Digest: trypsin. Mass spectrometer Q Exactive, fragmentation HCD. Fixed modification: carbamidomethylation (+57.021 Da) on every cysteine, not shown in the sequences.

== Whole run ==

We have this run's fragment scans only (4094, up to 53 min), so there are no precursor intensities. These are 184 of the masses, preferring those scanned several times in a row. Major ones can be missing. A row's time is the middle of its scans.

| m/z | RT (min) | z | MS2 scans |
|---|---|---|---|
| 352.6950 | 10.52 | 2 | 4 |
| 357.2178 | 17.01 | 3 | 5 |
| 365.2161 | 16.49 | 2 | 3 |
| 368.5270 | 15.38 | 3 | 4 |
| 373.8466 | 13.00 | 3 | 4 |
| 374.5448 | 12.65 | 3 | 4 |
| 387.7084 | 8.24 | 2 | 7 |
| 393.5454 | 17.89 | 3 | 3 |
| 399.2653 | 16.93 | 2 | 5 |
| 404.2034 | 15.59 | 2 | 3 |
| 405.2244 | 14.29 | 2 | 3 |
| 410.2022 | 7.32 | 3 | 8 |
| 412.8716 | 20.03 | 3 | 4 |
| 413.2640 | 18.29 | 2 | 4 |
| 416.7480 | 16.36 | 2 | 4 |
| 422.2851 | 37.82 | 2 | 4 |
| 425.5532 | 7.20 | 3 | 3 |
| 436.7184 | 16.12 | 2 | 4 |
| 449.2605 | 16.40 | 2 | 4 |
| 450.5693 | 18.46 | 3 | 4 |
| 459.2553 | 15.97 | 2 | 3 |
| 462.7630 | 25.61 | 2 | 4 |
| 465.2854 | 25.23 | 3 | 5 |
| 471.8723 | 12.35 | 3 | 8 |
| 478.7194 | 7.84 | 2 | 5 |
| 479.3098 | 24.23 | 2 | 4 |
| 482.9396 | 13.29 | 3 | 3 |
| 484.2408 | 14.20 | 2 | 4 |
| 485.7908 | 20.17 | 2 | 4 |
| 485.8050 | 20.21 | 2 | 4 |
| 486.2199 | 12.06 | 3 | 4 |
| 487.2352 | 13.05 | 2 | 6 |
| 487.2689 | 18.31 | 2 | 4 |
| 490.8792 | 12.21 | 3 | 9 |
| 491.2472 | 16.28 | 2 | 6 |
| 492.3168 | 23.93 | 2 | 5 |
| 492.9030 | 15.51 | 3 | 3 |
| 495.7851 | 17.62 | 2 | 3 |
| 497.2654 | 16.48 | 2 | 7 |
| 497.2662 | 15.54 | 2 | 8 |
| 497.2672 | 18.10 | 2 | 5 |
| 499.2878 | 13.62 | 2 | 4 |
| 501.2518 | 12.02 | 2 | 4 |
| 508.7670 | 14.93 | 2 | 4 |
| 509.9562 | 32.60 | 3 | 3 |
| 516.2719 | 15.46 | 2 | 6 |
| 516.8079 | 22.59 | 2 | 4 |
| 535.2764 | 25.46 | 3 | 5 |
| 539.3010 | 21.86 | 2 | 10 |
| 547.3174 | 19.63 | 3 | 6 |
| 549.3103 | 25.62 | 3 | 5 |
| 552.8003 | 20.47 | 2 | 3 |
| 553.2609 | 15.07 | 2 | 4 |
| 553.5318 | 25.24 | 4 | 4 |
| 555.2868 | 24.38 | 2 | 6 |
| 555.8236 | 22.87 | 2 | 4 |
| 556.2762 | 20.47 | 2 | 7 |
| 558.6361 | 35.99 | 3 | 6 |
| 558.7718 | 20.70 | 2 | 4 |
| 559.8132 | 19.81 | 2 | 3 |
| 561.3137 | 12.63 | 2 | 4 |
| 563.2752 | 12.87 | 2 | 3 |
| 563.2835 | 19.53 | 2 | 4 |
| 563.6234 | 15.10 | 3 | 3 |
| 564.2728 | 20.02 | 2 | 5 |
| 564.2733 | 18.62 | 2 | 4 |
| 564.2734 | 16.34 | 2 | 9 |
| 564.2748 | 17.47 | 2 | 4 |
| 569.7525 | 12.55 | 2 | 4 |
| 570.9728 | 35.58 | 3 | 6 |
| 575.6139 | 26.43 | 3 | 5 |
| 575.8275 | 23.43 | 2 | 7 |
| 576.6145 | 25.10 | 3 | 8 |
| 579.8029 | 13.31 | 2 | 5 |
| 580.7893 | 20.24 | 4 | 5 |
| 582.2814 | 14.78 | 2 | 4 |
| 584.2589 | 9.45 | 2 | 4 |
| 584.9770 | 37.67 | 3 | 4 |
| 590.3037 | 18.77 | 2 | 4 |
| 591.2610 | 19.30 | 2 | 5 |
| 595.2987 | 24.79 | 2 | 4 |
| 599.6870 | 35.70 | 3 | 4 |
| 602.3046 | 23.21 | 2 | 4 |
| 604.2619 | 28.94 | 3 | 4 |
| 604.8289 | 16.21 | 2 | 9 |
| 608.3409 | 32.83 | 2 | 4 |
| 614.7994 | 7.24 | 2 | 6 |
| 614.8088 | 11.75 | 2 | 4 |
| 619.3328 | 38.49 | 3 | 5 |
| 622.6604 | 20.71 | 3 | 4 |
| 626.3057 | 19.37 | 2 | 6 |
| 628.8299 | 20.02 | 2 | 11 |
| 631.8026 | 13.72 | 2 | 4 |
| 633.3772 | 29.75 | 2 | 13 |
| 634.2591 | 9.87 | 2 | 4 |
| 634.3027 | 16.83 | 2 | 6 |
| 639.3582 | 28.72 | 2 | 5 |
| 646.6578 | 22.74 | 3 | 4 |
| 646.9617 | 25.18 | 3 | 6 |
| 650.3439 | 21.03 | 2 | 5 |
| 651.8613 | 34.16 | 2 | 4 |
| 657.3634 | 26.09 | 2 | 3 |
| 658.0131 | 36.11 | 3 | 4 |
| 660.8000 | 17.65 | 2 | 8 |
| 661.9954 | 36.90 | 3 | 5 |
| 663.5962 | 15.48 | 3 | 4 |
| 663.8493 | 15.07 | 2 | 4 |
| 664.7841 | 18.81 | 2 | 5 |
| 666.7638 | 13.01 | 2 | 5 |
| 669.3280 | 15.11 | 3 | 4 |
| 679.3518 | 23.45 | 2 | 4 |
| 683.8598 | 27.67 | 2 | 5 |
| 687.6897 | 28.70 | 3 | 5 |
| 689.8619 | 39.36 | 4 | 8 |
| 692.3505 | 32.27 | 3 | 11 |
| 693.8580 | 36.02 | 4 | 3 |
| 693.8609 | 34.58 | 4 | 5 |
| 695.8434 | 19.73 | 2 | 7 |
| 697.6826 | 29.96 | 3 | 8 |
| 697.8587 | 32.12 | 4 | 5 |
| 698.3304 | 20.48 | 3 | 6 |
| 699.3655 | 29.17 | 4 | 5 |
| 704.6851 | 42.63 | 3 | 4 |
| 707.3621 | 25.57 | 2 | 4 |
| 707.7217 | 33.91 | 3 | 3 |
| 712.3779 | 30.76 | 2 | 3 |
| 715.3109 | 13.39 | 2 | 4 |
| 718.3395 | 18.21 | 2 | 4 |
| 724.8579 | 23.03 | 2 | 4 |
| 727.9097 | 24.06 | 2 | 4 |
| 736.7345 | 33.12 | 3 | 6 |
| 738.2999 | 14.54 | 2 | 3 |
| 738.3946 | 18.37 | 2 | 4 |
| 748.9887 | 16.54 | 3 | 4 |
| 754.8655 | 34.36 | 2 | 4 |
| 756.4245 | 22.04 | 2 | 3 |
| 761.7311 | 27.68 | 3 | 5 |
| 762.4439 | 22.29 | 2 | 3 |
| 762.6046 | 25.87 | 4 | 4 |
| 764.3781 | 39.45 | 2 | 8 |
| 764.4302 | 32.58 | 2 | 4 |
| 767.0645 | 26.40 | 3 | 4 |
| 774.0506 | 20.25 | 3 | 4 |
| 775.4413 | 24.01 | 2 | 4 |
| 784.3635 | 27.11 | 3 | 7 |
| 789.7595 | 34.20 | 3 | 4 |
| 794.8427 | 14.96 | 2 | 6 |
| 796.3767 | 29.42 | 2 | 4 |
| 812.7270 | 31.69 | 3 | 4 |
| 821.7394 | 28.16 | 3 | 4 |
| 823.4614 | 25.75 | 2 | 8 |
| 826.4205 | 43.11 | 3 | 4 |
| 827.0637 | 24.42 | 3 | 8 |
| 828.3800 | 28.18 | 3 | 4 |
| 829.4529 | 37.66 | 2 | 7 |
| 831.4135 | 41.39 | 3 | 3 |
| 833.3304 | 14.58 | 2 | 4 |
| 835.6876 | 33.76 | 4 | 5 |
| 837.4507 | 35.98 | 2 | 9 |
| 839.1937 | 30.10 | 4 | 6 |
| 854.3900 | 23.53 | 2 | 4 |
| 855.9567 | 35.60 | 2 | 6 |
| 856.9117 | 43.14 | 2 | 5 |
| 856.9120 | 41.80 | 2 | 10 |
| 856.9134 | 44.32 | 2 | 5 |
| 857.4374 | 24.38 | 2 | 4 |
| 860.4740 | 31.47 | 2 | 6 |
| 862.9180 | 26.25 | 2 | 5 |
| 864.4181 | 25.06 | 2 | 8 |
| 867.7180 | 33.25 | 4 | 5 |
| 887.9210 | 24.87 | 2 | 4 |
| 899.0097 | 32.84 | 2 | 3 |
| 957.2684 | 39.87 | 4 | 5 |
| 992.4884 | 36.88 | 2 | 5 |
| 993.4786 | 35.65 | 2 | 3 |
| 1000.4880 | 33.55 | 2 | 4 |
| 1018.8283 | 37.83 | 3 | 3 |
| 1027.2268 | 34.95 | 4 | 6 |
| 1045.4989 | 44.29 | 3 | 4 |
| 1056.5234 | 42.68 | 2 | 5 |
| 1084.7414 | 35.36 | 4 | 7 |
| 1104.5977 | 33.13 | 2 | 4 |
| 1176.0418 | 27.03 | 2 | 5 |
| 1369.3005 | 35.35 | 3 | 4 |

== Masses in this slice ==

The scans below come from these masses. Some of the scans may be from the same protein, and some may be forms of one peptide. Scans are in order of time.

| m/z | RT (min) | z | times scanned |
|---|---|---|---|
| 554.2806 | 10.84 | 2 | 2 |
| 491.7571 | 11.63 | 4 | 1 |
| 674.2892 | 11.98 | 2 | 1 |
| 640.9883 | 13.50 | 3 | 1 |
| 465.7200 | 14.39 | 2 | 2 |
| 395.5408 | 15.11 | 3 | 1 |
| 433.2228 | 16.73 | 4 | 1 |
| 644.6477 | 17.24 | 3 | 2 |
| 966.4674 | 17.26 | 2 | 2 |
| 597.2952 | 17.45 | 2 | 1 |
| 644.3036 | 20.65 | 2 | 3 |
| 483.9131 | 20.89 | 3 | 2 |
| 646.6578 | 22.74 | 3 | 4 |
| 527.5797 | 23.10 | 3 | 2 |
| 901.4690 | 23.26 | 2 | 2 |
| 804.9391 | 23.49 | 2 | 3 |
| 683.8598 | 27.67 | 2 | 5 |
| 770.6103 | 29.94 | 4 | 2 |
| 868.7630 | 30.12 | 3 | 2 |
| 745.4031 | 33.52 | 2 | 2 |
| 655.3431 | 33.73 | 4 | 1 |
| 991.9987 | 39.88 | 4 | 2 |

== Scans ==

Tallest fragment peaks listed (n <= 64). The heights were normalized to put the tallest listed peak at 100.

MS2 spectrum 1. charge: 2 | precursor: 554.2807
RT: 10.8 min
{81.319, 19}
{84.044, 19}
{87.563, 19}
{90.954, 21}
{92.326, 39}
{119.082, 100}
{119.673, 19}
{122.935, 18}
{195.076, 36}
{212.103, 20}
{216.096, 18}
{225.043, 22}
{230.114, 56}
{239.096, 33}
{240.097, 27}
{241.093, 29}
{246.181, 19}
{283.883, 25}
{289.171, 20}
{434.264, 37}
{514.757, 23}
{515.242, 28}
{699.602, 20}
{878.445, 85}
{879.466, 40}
Rank 1: TQDESISTVK (confidence 0.90)
Protein: Probable inactive purple acid phosphatase 2 (PAP2, Q9LMG7, Arabidopsis thaliana)
Fragment matches: y2 = 246.181 | y4 = 434.264 | y8 = 878.445 | b2 = 230.114 | b2-H2O = 212.103 | imm E-H2O = 84.044

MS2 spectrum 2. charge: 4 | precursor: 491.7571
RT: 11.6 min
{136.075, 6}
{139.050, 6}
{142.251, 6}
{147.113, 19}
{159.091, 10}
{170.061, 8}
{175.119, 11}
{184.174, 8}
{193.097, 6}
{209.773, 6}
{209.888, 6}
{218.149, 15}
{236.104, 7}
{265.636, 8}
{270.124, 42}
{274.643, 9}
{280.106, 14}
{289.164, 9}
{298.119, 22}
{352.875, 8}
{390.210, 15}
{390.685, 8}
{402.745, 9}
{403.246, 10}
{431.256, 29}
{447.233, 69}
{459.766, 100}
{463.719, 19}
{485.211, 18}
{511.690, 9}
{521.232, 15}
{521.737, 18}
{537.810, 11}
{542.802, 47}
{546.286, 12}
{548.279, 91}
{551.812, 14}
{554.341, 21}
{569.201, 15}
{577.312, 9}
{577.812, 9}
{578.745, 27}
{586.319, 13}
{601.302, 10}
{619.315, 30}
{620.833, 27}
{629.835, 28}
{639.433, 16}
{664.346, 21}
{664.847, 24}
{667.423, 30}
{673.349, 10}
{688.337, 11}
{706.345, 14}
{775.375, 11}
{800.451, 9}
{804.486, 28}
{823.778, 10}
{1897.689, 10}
Rank 1: not identified

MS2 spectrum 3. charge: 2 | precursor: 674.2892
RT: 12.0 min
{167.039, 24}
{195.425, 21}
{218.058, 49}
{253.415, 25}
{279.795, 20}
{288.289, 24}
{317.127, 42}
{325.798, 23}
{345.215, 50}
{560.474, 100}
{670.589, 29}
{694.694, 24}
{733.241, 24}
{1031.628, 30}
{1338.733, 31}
Rank 1: CGVAM(+15.99)M(+15.99)ASYPTK (confidence 0.90)
Protein: Probable cysteine protease RD21C (RD21C, Q9LT78, Arabidopsis thaliana)
Fragment matches: y3 = 345.215 | b2 = 218.058 | b3 = 317.127

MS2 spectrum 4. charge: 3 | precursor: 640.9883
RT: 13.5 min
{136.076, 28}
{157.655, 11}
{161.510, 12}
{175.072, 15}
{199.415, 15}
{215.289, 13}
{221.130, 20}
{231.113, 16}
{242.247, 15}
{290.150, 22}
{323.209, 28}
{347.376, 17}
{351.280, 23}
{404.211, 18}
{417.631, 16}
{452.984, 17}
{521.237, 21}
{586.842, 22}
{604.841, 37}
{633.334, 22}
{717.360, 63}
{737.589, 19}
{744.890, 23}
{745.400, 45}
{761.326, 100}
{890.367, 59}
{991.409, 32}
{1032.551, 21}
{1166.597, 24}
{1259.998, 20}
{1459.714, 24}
Rank 1: SSGSNPPKPPAPSPVVCDK (confidence 0.90)
Protein: Probable cysteine protease RD21C (RD21C, Q9LT78, Arabidopsis thaliana)
Fragment matches: y4 = 521.237 | y6 = 717.360 | y11 = 1166.597 | y14^2 = 744.890 | b2 = 175.072

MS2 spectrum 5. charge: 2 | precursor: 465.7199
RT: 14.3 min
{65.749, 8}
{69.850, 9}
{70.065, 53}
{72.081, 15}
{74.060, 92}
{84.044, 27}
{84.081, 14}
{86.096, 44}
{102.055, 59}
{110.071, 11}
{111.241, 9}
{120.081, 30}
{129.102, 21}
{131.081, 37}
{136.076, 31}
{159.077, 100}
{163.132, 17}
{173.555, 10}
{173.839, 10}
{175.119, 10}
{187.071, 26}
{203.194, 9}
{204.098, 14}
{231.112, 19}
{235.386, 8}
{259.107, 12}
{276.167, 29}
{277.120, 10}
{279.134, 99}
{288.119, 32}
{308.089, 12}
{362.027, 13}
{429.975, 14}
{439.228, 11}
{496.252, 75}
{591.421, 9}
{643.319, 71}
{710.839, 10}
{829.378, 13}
Rank 1: TGEFGYTR (confidence 0.99)
Protein: Probable inactive purple acid phosphatase 2 (PAP2, Q9LMG7, Arabidopsis thaliana)
Fragment matches: y1 = 175.119 | y2 = 276.167 | y3 = 439.228 | y4 = 496.252 | y5 = 643.319 | y7 = 829.378 | b2 = 159.077 | b3 = 288.119 | a1 = 74.060 | a2 = 131.081 | internal GE = 187.071 | internal EF-H2O = 259.107 | internal EF = 277.120 | imm E-H2O = 84.044 | imm E = 102.055 | imm F = 120.081 | imm Y = 136.076

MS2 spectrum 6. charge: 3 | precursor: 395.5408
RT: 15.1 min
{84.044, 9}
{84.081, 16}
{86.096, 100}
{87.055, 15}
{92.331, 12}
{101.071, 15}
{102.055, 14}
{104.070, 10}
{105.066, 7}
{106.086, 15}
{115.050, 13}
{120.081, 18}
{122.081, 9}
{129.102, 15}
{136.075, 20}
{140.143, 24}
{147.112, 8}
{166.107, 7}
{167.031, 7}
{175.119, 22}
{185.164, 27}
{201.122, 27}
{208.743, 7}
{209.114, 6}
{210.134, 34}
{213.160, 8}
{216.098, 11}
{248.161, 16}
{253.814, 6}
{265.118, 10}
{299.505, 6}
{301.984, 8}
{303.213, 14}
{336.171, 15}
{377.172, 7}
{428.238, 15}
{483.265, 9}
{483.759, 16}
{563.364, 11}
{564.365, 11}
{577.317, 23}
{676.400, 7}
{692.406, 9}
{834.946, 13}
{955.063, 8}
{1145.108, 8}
Rank 1: GGSQYEFIKR (confidence 0.99)
Protein: Probable inactive purple acid phosphatase 2 (PAP2, Q9LMG7, Arabidopsis thaliana)
Fragment matches: y1 = 175.119 | y2 = 303.213 | y4 = 563.364 | y5 = 692.406 | y6^2 = 428.238 | b2 = 115.050 | y7-H2O^2 = 483.265 | y7-NH3^2 = 483.759 | a2 = 87.055 | imm E-H2O = 84.044 | imm K-NH3 = 84.081 | imm L/I = 86.096 | imm Q = 101.071 | imm E = 102.055 | imm F = 120.081 | imm Y = 136.075

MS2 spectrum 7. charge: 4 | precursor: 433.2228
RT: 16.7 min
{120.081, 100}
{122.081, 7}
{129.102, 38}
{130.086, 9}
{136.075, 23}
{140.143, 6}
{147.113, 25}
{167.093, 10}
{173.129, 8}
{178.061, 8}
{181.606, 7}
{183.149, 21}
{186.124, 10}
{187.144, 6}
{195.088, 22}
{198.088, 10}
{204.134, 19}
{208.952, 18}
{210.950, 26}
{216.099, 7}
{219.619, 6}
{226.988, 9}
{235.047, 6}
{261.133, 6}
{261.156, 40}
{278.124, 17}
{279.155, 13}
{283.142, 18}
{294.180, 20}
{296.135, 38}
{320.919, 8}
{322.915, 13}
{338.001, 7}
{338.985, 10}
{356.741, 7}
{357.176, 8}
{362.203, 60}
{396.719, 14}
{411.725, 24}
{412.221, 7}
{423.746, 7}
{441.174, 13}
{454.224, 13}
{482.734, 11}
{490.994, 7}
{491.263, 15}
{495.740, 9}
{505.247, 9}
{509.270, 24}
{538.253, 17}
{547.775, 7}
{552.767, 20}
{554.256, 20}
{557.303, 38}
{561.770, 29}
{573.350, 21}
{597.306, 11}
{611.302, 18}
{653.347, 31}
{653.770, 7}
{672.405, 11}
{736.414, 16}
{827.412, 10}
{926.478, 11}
Rank 1: TGHPYTIHTNVFTGGK (confidence 0.99)
Protein: Xyloglucan endotransglucosylase/hydrolase protein 14 (XTH14, Q9ZSU4, Arabidopsis thaliana)
Fragment matches: y1 = 147.113 | y2 = 204.134 | y3 = 261.156 | y4 = 362.203 | y4^2 = 181.606 | y5 = 509.270 | y8^2 = 412.221 | b3 = 296.135 | b8^2 = 454.224 | b10^2 = 561.770 | b11^2 = 611.302 | y1-H2O = 129.102 | y1-NH3 = 130.086 | y2-H2O = 186.124 | y5-H2O = 491.263 | b3-H2O = 278.124 | b9-H2O^2 = 495.740 | b10-H2O^2 = 552.767 | internal GH-CO = 167.093 | internal GH = 195.088 | internal TN-H2O = 198.088 | internal TN = 216.099 | imm F = 120.081 | imm Y = 136.075

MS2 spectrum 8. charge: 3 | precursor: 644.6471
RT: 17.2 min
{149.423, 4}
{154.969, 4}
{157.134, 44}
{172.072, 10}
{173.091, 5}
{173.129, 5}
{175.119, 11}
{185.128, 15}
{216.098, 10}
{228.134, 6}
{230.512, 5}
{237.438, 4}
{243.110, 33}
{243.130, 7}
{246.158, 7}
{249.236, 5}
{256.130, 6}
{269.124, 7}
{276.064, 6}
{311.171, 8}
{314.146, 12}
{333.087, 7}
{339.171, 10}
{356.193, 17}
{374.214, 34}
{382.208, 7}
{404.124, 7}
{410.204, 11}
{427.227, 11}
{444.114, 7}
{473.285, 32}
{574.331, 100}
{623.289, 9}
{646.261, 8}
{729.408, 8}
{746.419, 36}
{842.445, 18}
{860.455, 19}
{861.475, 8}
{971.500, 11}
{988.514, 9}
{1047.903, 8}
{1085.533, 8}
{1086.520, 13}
Rank 1: AINGALECDGANTATVQAR (confidence 0.99)
Protein: Endochitinase EP3 (EP3, Q9M2U5, Arabidopsis thaliana)
Fragment matches: y1 = 175.119 | y2 = 246.158 | y3 = 374.214 | y4 = 473.285 | y5 = 574.331 | y7 = 746.419 | y8 = 860.455 | y10 = 988.514 | b2 = 185.128 | b4 = 356.193 | b5 = 427.227 | y8-H2O = 842.445 | y10-NH3 = 971.500 | y11-H2O = 1085.533 | y11-NH3 = 1086.520 | y12-H2O^2 = 623.289 | b4-NH3 = 339.171 | b5-NH3 = 410.204 | a2 = 157.134 | internal NG = 172.072 | internal TA = 173.091 | internal NT = 216.098 | internal IN = 228.134 | internal NGA = 243.110 | internal CD = 276.064 | internal CDG = 333.087 | internal CDGA = 404.124

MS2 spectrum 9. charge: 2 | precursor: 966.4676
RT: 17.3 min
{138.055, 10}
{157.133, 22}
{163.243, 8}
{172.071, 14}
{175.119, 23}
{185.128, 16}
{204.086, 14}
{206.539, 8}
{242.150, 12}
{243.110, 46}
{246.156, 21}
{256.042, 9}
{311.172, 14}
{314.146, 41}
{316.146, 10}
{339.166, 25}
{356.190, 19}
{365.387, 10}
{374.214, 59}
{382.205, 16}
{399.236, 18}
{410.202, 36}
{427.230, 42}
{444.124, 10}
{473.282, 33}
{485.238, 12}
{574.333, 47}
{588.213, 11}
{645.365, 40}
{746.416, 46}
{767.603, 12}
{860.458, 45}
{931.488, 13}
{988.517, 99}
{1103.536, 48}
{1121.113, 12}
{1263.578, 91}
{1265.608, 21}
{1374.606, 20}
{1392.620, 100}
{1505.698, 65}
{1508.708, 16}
Same neutral mass as scan 8, at another charge and at about the same time. Shared peaks include scan 8's y1, y2, y3, y4, y5, y7, y8 and y10.
Rank 1: AINGALECDGANTATVQAR (confidence 0.98)
Protein: Endochitinase EP3 (EP3, Q9M2U5, Arabidopsis thaliana)
Fragment matches: y1 = 175.119 | y2 = 246.156 | y3 = 374.214 | y4 = 473.282 | y5 = 574.333 | y6 = 645.365 | y7 = 746.416 | y8 = 860.458 | y9 = 931.488 | y10 = 988.517 | y11 = 1103.536 | y12 = 1263.578 | y13 = 1392.620 | y14 = 1505.698 | b2 = 185.128 | b4 = 356.190 | b5 = 427.230 | y13-H2O = 1374.606 | b4-NH3 = 339.166 | b5-NH3 = 410.202 | a2 = 157.133 | a5 = 399.236 | internal NG = 172.071 | internal GAL = 242.150 | internal NGA = 243.110

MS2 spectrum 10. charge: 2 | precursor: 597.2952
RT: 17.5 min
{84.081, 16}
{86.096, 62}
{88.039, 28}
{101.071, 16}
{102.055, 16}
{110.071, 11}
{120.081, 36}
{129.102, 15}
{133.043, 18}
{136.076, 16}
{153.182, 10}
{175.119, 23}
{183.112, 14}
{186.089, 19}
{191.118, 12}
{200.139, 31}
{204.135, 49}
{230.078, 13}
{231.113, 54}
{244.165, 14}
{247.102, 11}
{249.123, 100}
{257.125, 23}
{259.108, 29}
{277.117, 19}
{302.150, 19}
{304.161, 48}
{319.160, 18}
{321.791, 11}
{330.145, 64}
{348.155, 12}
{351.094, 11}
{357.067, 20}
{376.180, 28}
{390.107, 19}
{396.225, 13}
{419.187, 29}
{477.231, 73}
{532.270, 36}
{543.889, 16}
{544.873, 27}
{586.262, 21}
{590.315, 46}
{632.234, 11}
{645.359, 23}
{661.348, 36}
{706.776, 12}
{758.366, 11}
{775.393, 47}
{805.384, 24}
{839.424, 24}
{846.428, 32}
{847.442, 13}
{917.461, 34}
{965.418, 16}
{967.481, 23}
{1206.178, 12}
Rank 1: EFAANAITGDGK (confidence 0.99)
Protein: Subtilisin-like protease SBT1.4 (SBT1.4, Q9LVJ1, Arabidopsis thaliana)
Fragment matches: y2 = 204.135 | y3 = 319.160 | y4 = 376.180 | y5 = 477.231 | y6 = 590.315 | y7 = 661.348 | y8 = 775.393 | y9 = 846.428 | y10 = 917.461 | b2 = 277.117 | b3 = 348.155 | b4 = 419.187 | y1-H2O = 129.102 | y8-NH3 = 758.366 | b2-H2O = 259.108 | b3-H2O = 330.145 | b6-H2O = 586.262 | a1 = 102.055 | a2 = 249.123 | internal GDG = 230.078 | internal AAN = 257.125 | imm K-NH3 = 84.081 | imm L/I = 86.096 | imm D = 88.039 | imm F = 120.081

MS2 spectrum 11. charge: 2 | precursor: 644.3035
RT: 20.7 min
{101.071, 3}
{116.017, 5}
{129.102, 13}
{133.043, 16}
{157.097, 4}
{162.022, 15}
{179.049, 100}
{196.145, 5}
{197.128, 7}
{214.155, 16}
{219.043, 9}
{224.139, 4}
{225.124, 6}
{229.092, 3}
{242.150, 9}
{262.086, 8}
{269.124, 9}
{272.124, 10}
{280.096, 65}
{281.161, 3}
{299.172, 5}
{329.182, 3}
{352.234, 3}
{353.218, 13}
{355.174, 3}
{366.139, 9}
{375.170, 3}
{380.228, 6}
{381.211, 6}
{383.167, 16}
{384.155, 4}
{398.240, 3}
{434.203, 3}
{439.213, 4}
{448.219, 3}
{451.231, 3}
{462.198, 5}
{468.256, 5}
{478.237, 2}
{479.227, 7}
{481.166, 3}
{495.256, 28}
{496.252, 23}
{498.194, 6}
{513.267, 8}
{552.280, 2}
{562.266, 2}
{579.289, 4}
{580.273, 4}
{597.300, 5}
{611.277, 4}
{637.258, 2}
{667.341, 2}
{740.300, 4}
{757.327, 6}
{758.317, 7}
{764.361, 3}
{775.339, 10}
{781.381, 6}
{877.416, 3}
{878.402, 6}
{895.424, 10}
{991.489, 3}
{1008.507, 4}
Rank 1: QLGVDPGNNLTC (confidence 0.99)
Protein: Endochitinase EP3 (EP3, Q9M2U5, Arabidopsis thaliana)
Fragment matches: y1 = 179.049 | y2 = 280.096 | y7 = 775.339 | b2 = 242.150 | b3 = 299.172 | b4 = 398.240 | b5 = 513.267 | b7 = 667.341 | b8 = 781.381 | b9 = 895.424 | b10 = 1008.507 | y2-H2O = 262.086 | y3-H2O = 375.170 | y7-H2O = 757.327 | y7-NH3 = 758.317 | b2-H2O = 224.139 | b2-NH3 = 225.124 | b3-H2O = 281.161 | b4-H2O = 380.228 | b4-NH3 = 381.211 | b5-H2O = 495.256 | b8-NH3 = 764.361 | b9-H2O = 877.416 | b9-NH3 = 878.402 | b10-NH3 = 991.489 | a1 = 101.071 | a2 = 214.155 | internal GV-CO = 129.102 | internal GV = 157.097 | internal NN = 229.092 | internal PGN = 269.124 | internal GVD = 272.124 | internal NLT = 329.182 | internal PGNN = 383.167 | internal PGNNL = 496.252 | internal PGNNLT = 597.300 | imm C(cam) = 133.043

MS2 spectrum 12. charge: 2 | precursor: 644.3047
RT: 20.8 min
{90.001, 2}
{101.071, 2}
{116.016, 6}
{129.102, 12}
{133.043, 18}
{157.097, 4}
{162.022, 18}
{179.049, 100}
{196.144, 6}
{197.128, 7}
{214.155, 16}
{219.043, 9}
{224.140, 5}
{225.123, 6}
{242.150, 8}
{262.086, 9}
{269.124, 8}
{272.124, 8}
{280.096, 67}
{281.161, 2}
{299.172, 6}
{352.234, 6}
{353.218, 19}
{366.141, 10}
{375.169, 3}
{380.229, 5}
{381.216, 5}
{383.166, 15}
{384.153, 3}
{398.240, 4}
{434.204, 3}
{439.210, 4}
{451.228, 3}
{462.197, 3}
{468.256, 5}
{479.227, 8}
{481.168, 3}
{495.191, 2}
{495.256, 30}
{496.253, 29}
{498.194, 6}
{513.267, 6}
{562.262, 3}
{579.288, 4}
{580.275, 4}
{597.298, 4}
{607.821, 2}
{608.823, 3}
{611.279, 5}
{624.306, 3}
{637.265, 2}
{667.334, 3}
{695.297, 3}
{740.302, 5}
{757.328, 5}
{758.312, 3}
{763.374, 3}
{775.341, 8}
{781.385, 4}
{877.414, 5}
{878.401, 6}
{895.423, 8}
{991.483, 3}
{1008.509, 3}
The same precursor as scan 11 and at about the same time. The peaks in common include that scan's b5, b7, b8, b9, b10, y1, y2 and y7.
Rank 1: QLGVDPGNNLTC (confidence 0.99)
Protein: Endochitinase EP3 (EP3, Q9M2U5, Arabidopsis thaliana)
Fragment matches: y1 = 179.049 | y2 = 280.096 | y7 = 775.341 | b2 = 242.150 | b3 = 299.172 | b4 = 398.240 | b5 = 513.267 | b7 = 667.334 | b8 = 781.385 | b9 = 895.423 | b10 = 1008.509 | y2-H2O = 262.086 | y3-H2O = 375.169 | y7-H2O = 757.328 | y7-NH3 = 758.312 | b2-H2O = 224.140 | b2-NH3 = 225.123 | b3-H2O = 281.161 | b4-H2O = 380.229 | b4-NH3 = 381.216 | b5-H2O = 495.256 | b8-H2O = 763.374 | b9-H2O = 877.414 | b9-NH3 = 878.401 | b10-NH3 = 991.483 | a1 = 101.071 | a2 = 214.155 | internal GV-CO = 129.102 | internal GV = 157.097 | internal PGN = 269.124 | internal GVD = 272.124 | internal PGNN = 383.166 | internal DPGN = 384.153 | internal PGNNL = 496.253 | internal PGNNLT = 597.298 | imm C(cam) = 133.043

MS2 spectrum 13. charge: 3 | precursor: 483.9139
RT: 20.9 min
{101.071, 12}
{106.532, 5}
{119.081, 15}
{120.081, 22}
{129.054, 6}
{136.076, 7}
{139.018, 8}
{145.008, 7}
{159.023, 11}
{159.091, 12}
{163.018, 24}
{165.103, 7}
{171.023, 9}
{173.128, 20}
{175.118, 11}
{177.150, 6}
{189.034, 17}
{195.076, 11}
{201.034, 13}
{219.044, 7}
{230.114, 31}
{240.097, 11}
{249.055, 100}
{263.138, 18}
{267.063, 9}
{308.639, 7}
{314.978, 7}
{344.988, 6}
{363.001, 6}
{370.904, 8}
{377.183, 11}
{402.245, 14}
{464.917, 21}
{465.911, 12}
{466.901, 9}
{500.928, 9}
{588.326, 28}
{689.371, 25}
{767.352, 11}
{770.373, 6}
Rank 1: TQFQQQTWNLR (confidence 0.99)
Protein: LRR receptor-like serine/threonine-protein kinase IOS1 (IOS1, Q9C8I6, Arabidopsis thaliana)
Fragment matches: y1 = 175.118 | y3 = 402.245 | y4 = 588.326 | y5 = 689.371 | b2 = 230.114 | b3 = 377.183 | imm Q = 101.071 | imm F = 120.081 | imm W = 159.091

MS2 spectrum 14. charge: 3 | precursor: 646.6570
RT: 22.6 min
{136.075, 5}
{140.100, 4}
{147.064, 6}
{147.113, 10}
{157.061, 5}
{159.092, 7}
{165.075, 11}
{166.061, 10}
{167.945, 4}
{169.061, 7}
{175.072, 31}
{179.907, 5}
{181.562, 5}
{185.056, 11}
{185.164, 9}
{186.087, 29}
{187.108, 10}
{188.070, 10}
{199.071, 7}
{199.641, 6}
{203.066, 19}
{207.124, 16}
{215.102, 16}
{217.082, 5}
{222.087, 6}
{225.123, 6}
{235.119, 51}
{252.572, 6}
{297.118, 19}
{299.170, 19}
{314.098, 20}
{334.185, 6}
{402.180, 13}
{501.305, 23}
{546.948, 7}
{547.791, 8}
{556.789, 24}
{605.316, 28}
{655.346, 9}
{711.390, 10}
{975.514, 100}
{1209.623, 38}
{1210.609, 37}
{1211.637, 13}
Rank 1: DSEGQLVPHPETFPSGIK (confidence 0.90)
Protein: Alpha-galactosidase 3 (AGAL3, Q8VXZ7, Arabidopsis thaliana)
Fragment matches: y1 = 147.113 | y5 = 501.305 | y9 = 975.514 | y10^2 = 556.789 | y11 = 1209.623 | y11^2 = 605.316 | y13^2 = 711.390 | b2 = 203.066 | b2-H2O = 185.056 | b3-H2O = 314.098 | a2 = 175.072 | internal GQ = 186.087 | internal SE-H2O = 199.071 | internal PH-CO = 207.124 | internal SE = 217.082 | internal PH = 235.119 | internal GQL = 299.170 | internal VPH = 334.185

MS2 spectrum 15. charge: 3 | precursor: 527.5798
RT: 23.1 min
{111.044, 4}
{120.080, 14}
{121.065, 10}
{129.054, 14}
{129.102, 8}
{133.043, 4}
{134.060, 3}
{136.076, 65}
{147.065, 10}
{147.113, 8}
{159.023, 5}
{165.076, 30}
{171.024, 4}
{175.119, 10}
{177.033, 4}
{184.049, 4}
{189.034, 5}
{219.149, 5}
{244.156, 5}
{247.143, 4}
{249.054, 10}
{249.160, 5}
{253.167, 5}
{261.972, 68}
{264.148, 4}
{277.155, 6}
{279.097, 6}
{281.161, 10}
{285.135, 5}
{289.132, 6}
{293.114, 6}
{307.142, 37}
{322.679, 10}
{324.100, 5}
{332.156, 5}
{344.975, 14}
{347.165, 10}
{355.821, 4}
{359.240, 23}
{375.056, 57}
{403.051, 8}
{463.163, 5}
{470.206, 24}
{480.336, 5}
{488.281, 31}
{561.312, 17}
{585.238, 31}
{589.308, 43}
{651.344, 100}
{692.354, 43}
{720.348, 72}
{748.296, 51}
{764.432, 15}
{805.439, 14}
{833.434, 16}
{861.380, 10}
Rank 1: IRDGFMIYDYCK (confidence 0.99)
Protein: Probable xyloglucan endotransglucosylase/hydrolase protein 26 (XTH26, Q9SVV2, Arabidopsis thaliana)
Fragment matches: y1 = 147.113 | y2 = 307.142 | y3 = 470.206 | y4 = 585.238 | y5 = 748.296 | y6 = 861.380 | b5 = 589.308 | b6 = 720.348 | b7 = 833.434 | y1-H2O = 129.102 | y2-H2O = 289.132 | b2-NH3 = 253.167 | a5 = 561.312 | a6 = 692.354 | a7 = 805.439 | imm F = 120.080 | imm C(cam) = 133.043 | imm Y = 136.076

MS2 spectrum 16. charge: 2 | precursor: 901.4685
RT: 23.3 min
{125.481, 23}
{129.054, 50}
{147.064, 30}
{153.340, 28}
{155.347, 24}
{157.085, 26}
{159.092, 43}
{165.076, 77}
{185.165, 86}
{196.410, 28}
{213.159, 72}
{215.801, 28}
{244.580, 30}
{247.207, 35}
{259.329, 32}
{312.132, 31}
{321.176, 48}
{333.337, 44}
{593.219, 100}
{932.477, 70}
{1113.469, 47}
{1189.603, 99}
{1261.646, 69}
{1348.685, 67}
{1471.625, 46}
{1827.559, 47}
Rank 1: LVAGNSAGTVTAYYLSSK (confidence 0.60)
Protein: Xyloglucan endotransglucosylase/hydrolase protein 14 (XTH14, Q9ZSU4, Arabidopsis thaliana) (or a close relative), if the peptide is right
Fragment matches: y3 = 321.176 | y8 = 932.477 | y11 = 1189.603 | b2 = 213.159 | a2 = 185.165

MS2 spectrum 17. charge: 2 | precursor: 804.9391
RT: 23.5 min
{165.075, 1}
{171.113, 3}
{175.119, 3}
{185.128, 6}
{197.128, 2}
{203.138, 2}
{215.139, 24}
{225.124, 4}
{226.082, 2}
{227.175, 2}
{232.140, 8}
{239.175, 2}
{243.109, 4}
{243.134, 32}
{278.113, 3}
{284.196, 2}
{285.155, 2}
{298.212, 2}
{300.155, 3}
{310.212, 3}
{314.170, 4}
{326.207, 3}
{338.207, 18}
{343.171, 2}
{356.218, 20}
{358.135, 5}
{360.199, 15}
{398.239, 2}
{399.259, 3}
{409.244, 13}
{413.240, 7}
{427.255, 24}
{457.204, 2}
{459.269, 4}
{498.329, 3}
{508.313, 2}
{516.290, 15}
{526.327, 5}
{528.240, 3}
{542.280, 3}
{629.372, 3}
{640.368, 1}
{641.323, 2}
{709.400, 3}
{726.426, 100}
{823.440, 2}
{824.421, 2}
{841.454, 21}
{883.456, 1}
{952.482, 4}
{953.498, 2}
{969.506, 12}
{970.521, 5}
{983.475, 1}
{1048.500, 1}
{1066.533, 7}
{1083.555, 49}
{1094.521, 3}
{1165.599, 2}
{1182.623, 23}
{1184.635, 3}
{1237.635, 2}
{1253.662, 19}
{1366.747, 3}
Rank 1: EIIAVNQDPLGVQGR (confidence 0.99)
Protein: Alpha-galactosidase 3 (AGAL3, Q8VXZ7, Arabidopsis thaliana)
Fragment matches: y1 = 175.119 | y2 = 232.140 | y3 = 360.199 | y4 = 459.269 | y5 = 516.290 | y6 = 629.372 | y7 = 726.426 | y8 = 841.454 | y9 = 969.506 | y10 = 1083.555 | y10^2 = 542.280 | y11 = 1182.623 | y12 = 1253.662 | y13 = 1366.747 | b2 = 243.134 | b3 = 356.218 | b4 = 427.255 | b5 = 526.327 | b6 = 640.368 | b8 = 883.456 | y3-NH3 = 343.171 | y7-NH3 = 709.400 | y8-H2O = 823.440 | y8-NH3 = 824.421 | y9-NH3 = 952.482 | y10-NH3 = 1066.533 | y11-NH3 = 1165.599 | b2-H2O = 225.124 | b3-H2O = 338.207 | b4-H2O = 409.244 | b5-H2O = 508.313 | a2 = 215.139 | a4 = 399.259 | a5 = 498.329 | internal AV = 171.113 | internal IA = 185.128 | internal II = 227.175 | internal NQ = 243.109 | internal IAV = 284.196 | internal AVN = 285.155 | internal IIA = 298.212 | internal NQD = 358.135 | internal IAVN = 398.239 | internal VNQD = 457.204

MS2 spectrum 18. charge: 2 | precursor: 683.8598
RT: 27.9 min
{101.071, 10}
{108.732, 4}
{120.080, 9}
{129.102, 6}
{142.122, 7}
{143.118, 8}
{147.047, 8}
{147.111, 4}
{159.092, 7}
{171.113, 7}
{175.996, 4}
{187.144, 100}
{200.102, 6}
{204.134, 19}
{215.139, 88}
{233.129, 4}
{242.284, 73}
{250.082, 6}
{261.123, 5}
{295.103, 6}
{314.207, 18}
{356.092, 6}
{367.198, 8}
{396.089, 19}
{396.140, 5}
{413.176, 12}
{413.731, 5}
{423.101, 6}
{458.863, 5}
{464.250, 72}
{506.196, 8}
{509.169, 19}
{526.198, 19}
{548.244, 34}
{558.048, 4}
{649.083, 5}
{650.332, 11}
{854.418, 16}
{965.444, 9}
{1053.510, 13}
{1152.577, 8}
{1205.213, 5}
Rank 1: TLVAQGFWPYGK (confidence 0.99)
Protein: GDSL esterase/lipase 22 (GLL22, Q1H583, Arabidopsis thaliana)
Fragment matches: y1 = 147.111 | y2 = 204.134 | y3 = 367.198 | y4 = 464.250 | y5 = 650.332 | y7 = 854.418 | y9 = 1053.510 | y10 = 1152.577 | b2 = 215.139 | b3 = 314.207 | y1-H2O = 129.102 | y8-NH3 = 965.444 | a2 = 187.144 | internal VA-CO = 143.118 | internal VA = 171.113 | internal AQ = 200.102 | internal PY-CO = 233.129 | internal PY = 261.123 | imm Q = 101.071 | imm F = 120.080 | imm W = 159.092

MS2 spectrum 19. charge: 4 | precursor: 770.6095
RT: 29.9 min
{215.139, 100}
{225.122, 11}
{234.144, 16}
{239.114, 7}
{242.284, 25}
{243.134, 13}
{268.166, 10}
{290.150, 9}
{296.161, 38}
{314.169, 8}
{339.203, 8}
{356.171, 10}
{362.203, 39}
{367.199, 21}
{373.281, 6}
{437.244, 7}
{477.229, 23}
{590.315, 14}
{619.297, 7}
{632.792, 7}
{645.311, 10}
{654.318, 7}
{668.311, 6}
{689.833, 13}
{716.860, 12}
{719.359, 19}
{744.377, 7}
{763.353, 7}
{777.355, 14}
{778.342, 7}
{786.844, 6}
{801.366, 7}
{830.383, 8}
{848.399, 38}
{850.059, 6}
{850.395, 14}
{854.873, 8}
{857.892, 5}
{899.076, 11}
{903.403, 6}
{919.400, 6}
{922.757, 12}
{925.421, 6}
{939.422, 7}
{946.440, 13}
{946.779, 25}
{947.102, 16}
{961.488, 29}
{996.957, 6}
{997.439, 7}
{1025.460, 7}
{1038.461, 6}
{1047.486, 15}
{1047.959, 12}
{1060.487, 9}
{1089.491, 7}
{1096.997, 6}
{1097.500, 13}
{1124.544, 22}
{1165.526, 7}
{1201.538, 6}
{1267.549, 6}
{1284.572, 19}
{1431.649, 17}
Rank 1: EIAAFFAHVTHETGHFCYIEEIDGASK (confidence 0.99)
Protein: Endochitinase EP3 (EP3, Q9M2U5, Arabidopsis thaliana)
Fragment matches: y2 = 234.144 | y4 = 362.203 | y5 = 477.229 | y5^2 = 239.114 | y6 = 590.315 | y7 = 719.359 | y8 = 848.399 | y9 = 961.488 | y10 = 1124.544 | y11 = 1284.572 | y12 = 1431.649 | y19^2 = 1096.997 | y20^2 = 1165.526 | y20^3 = 777.355 | y22^3 = 850.059 | y23^3 = 899.076 | y24^3 = 922.757 | y25^3 = 946.440 | b2 = 243.134 | b3 = 314.169 | y8-H2O = 830.383 | y11-NH3 = 1267.549 | y15-H2O^2 = 854.873 | y16-H2O^2 = 919.400 | y18-H2O^2 = 1038.461 | b2-H2O = 225.122 | b3-H2O = 296.161 | b4-H2O = 367.199 | a2 = 215.139 | internal AAF = 290.150 | internal FAH = 356.171 | y22^3 13C = 850.395 | y25^3 13C = 946.779 | y19^2 13C = 1097.500

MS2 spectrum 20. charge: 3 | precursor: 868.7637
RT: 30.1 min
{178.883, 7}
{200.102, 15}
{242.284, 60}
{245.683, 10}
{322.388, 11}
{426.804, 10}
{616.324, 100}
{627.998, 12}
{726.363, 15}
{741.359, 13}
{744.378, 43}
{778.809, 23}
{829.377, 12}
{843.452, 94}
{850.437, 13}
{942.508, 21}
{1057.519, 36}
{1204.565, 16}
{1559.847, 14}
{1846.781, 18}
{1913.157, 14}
Rank 1: AQEM(+15.99)FAHLLFGADTNVVQPMNVR (confidence 0.90)
Protein: GDSL esterase/lipase 22 (GLL22, Q1H583, Arabidopsis thaliana)
Fragment matches: y5 = 616.324 | y6 = 744.378 | y7 = 843.452 | y8 = 942.508 | b2 = 200.102 | b9 = 1057.519 | b10 = 1204.565

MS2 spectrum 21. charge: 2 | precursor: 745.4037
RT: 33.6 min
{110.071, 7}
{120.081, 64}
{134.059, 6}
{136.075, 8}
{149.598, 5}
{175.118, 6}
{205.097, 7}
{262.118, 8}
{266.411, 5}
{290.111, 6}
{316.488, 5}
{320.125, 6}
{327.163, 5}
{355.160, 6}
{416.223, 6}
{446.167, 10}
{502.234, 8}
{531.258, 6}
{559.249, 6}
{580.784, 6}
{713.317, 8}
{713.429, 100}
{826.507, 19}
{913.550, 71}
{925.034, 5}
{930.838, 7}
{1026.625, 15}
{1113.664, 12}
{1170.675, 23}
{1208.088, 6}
Rank 1: DGFGSISLPLTNLR (confidence 0.99)
Protein: Probable inactive purple acid phosphatase 2 (PAP2, Q9LMG7, Arabidopsis thaliana)
Fragment matches: y1 = 175.118 | y6 = 713.429 | y7 = 826.507 | y8 = 913.550 | y9 = 1026.625 | y10 = 1113.664 | y11 = 1170.675 | b3 = 320.125 | b5-H2O = 446.167 | b6-H2O = 559.249 | internal GF = 205.097 | internal GFG = 262.118 | imm F = 120.081

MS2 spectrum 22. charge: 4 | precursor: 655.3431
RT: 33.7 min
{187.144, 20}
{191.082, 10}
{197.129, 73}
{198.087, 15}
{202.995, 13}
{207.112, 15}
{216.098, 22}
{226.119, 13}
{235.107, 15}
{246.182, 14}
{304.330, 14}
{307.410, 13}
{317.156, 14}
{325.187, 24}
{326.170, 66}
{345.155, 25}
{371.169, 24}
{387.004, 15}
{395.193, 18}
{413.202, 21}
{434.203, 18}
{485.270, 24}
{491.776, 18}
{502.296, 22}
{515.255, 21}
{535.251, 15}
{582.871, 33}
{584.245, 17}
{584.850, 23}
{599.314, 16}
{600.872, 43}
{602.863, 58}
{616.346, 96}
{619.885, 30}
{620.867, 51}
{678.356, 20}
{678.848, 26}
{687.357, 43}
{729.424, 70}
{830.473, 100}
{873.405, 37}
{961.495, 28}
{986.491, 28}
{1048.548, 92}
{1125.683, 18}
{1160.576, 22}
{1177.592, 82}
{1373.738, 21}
Rank 1: GASFAVEGATLLGAPVESMTLNQQVK (confidence 0.90)
Protein: GDSL esterase/lipase 22 (GLL22, Q1H583, Arabidopsis thaliana)
Fragment matches: y2 = 246.182 | y4 = 502.296 | y5 = 616.346 | y6 = 729.424 | y7 = 830.473 | y9 = 1048.548 | y10 = 1177.592 | y12^2 = 687.357 | b3 = 216.098 | b5 = 434.203 | y4-NH3 = 485.270 | y5-NH3 = 599.314 | y10-NH3 = 1160.576 | y12-H2O^2 = 678.356 | y12-NH3^2 = 678.848 | b3-H2O = 198.087 | b4-H2O = 345.155 | b6-H2O = 515.255 | b10-H2O = 873.405 | b11-H2O = 986.491 | internal PV = 197.129 | internal SF-CO = 207.112 | internal GAP = 226.119 | internal SF = 235.107 | internal GAPV = 325.187 | internal PVE = 326.170 | internal NQQ = 371.169 | internal PVES = 413.202

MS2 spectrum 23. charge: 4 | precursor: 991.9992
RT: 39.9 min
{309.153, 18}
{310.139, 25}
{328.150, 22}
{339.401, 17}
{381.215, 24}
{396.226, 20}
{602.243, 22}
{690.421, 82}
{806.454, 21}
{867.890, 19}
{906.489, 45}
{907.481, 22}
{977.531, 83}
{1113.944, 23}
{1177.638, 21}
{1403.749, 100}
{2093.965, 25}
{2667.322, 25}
Rank 1: GPIQLSWNFNYGPAGTAIGFDGLNAPETVATDPVISFK (confidence 0.60)
Protein: Endochitinase EP3 (EP3, Q9M2U5, Arabidopsis thaliana), if the peptide is right
Fragment matches: y3 = 381.215 | y6 = 690.421 | y8 = 906.489 | y9 = 977.531 | y11 = 1177.638 | y13 = 1403.749 | b4 = 396.226 | internal PET-H2O = 310.139 | internal PET = 328.150

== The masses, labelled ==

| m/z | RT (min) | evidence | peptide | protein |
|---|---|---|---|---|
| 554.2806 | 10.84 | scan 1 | TQDESISTVK | PAP2 |
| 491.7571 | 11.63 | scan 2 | not assigned | - |
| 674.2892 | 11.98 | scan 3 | CGVAM(+15.99)M(+15.99)ASYPTK | RD21C |
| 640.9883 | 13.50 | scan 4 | SSGSNPPKPPAPSPVVCDK | RD21C |
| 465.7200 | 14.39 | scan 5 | TGEFGYTR | PAP2 |
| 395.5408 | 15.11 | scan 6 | GGSQYEFIKR | PAP2 |
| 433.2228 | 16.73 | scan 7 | TGHPYTIHTNVFTGGK | XTH14 |
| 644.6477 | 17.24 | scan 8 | AINGALECDGANTATVQAR | EP3 |
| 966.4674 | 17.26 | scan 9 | AINGALECDGANTATVQAR | EP3 |
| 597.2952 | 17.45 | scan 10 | EFAANAITGDGK | SBT1.4 |
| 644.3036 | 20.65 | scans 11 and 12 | QLGVDPGNNLTC | EP3 |
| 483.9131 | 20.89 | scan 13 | TQFQQQTWNLR | IOS1 |
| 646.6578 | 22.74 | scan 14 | DSEGQLVPHPETFPSGIK | AGAL3 |
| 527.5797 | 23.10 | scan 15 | IRDGFMIYDYCK | XTH26 |
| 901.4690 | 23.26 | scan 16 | LVAGNSAGTVTAYYLSSK (uncertain) | XTH14 (or a close relative), if the peptide is right |
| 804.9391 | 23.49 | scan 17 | EIIAVNQDPLGVQGR | AGAL3 |
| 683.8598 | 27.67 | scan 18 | TLVAQGFWPYGK | GLL22 |
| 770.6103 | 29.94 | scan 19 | EIAAFFAHVTHETGHFCYIEEIDGASK | EP3 |
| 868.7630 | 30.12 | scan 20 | AQEM(+15.99)FAHLLFGADTNVVQPMNVR | GLL22 |
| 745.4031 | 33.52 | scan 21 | DGFGSISLPLTNLR | PAP2 |
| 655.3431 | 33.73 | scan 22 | GASFAVEGATLLGAPVESMTLNQQVK | GLL22 |
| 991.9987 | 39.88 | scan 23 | GPIQLSWNFNYGPAGTAIGFDGLNAPETVATDPVISFK (uncertain) | EP3, if the peptide is right |

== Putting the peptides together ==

- Scans 1, 5, 6 and 21: 4 peptides of Probable inactive purple acid phosphatase 2 (PAP2, Q9LMG7, Arabidopsis thaliana). These scans cover residues 83-96, 276-285, 417-426 and 544-551 of its 656 residues.
- Scans 3 and 4: 2 peptides of Probable cysteine protease RD21C (RD21C, Q9LT78, Arabidopsis thaliana). These scans cover residues 335-365 of its 452 residues.
- Scans 8, 9, 11, 12 and 19: 3 peptides of Endochitinase EP3 (EP3, Q9M2U5, Arabidopsis thaliana). These scans cover residues 125-151, 234-252 and 262-273 of its 273 residues. Scan 23 may belong here too.
- Scans 14 and 17: 2 peptides of Alpha-galactosidase 3 (AGAL3, Q8VXZ7, Arabidopsis thaliana). These scans cover residues 124-141 and 328-342 of its 437 residues.
- Scans 18, 20 and 22: 3 peptides of GDSL esterase/lipase 22 (GLL22, Q1H583, Arabidopsis thaliana). These scans cover residues 56-67, 109-134 and 330-352 of its 391 residues.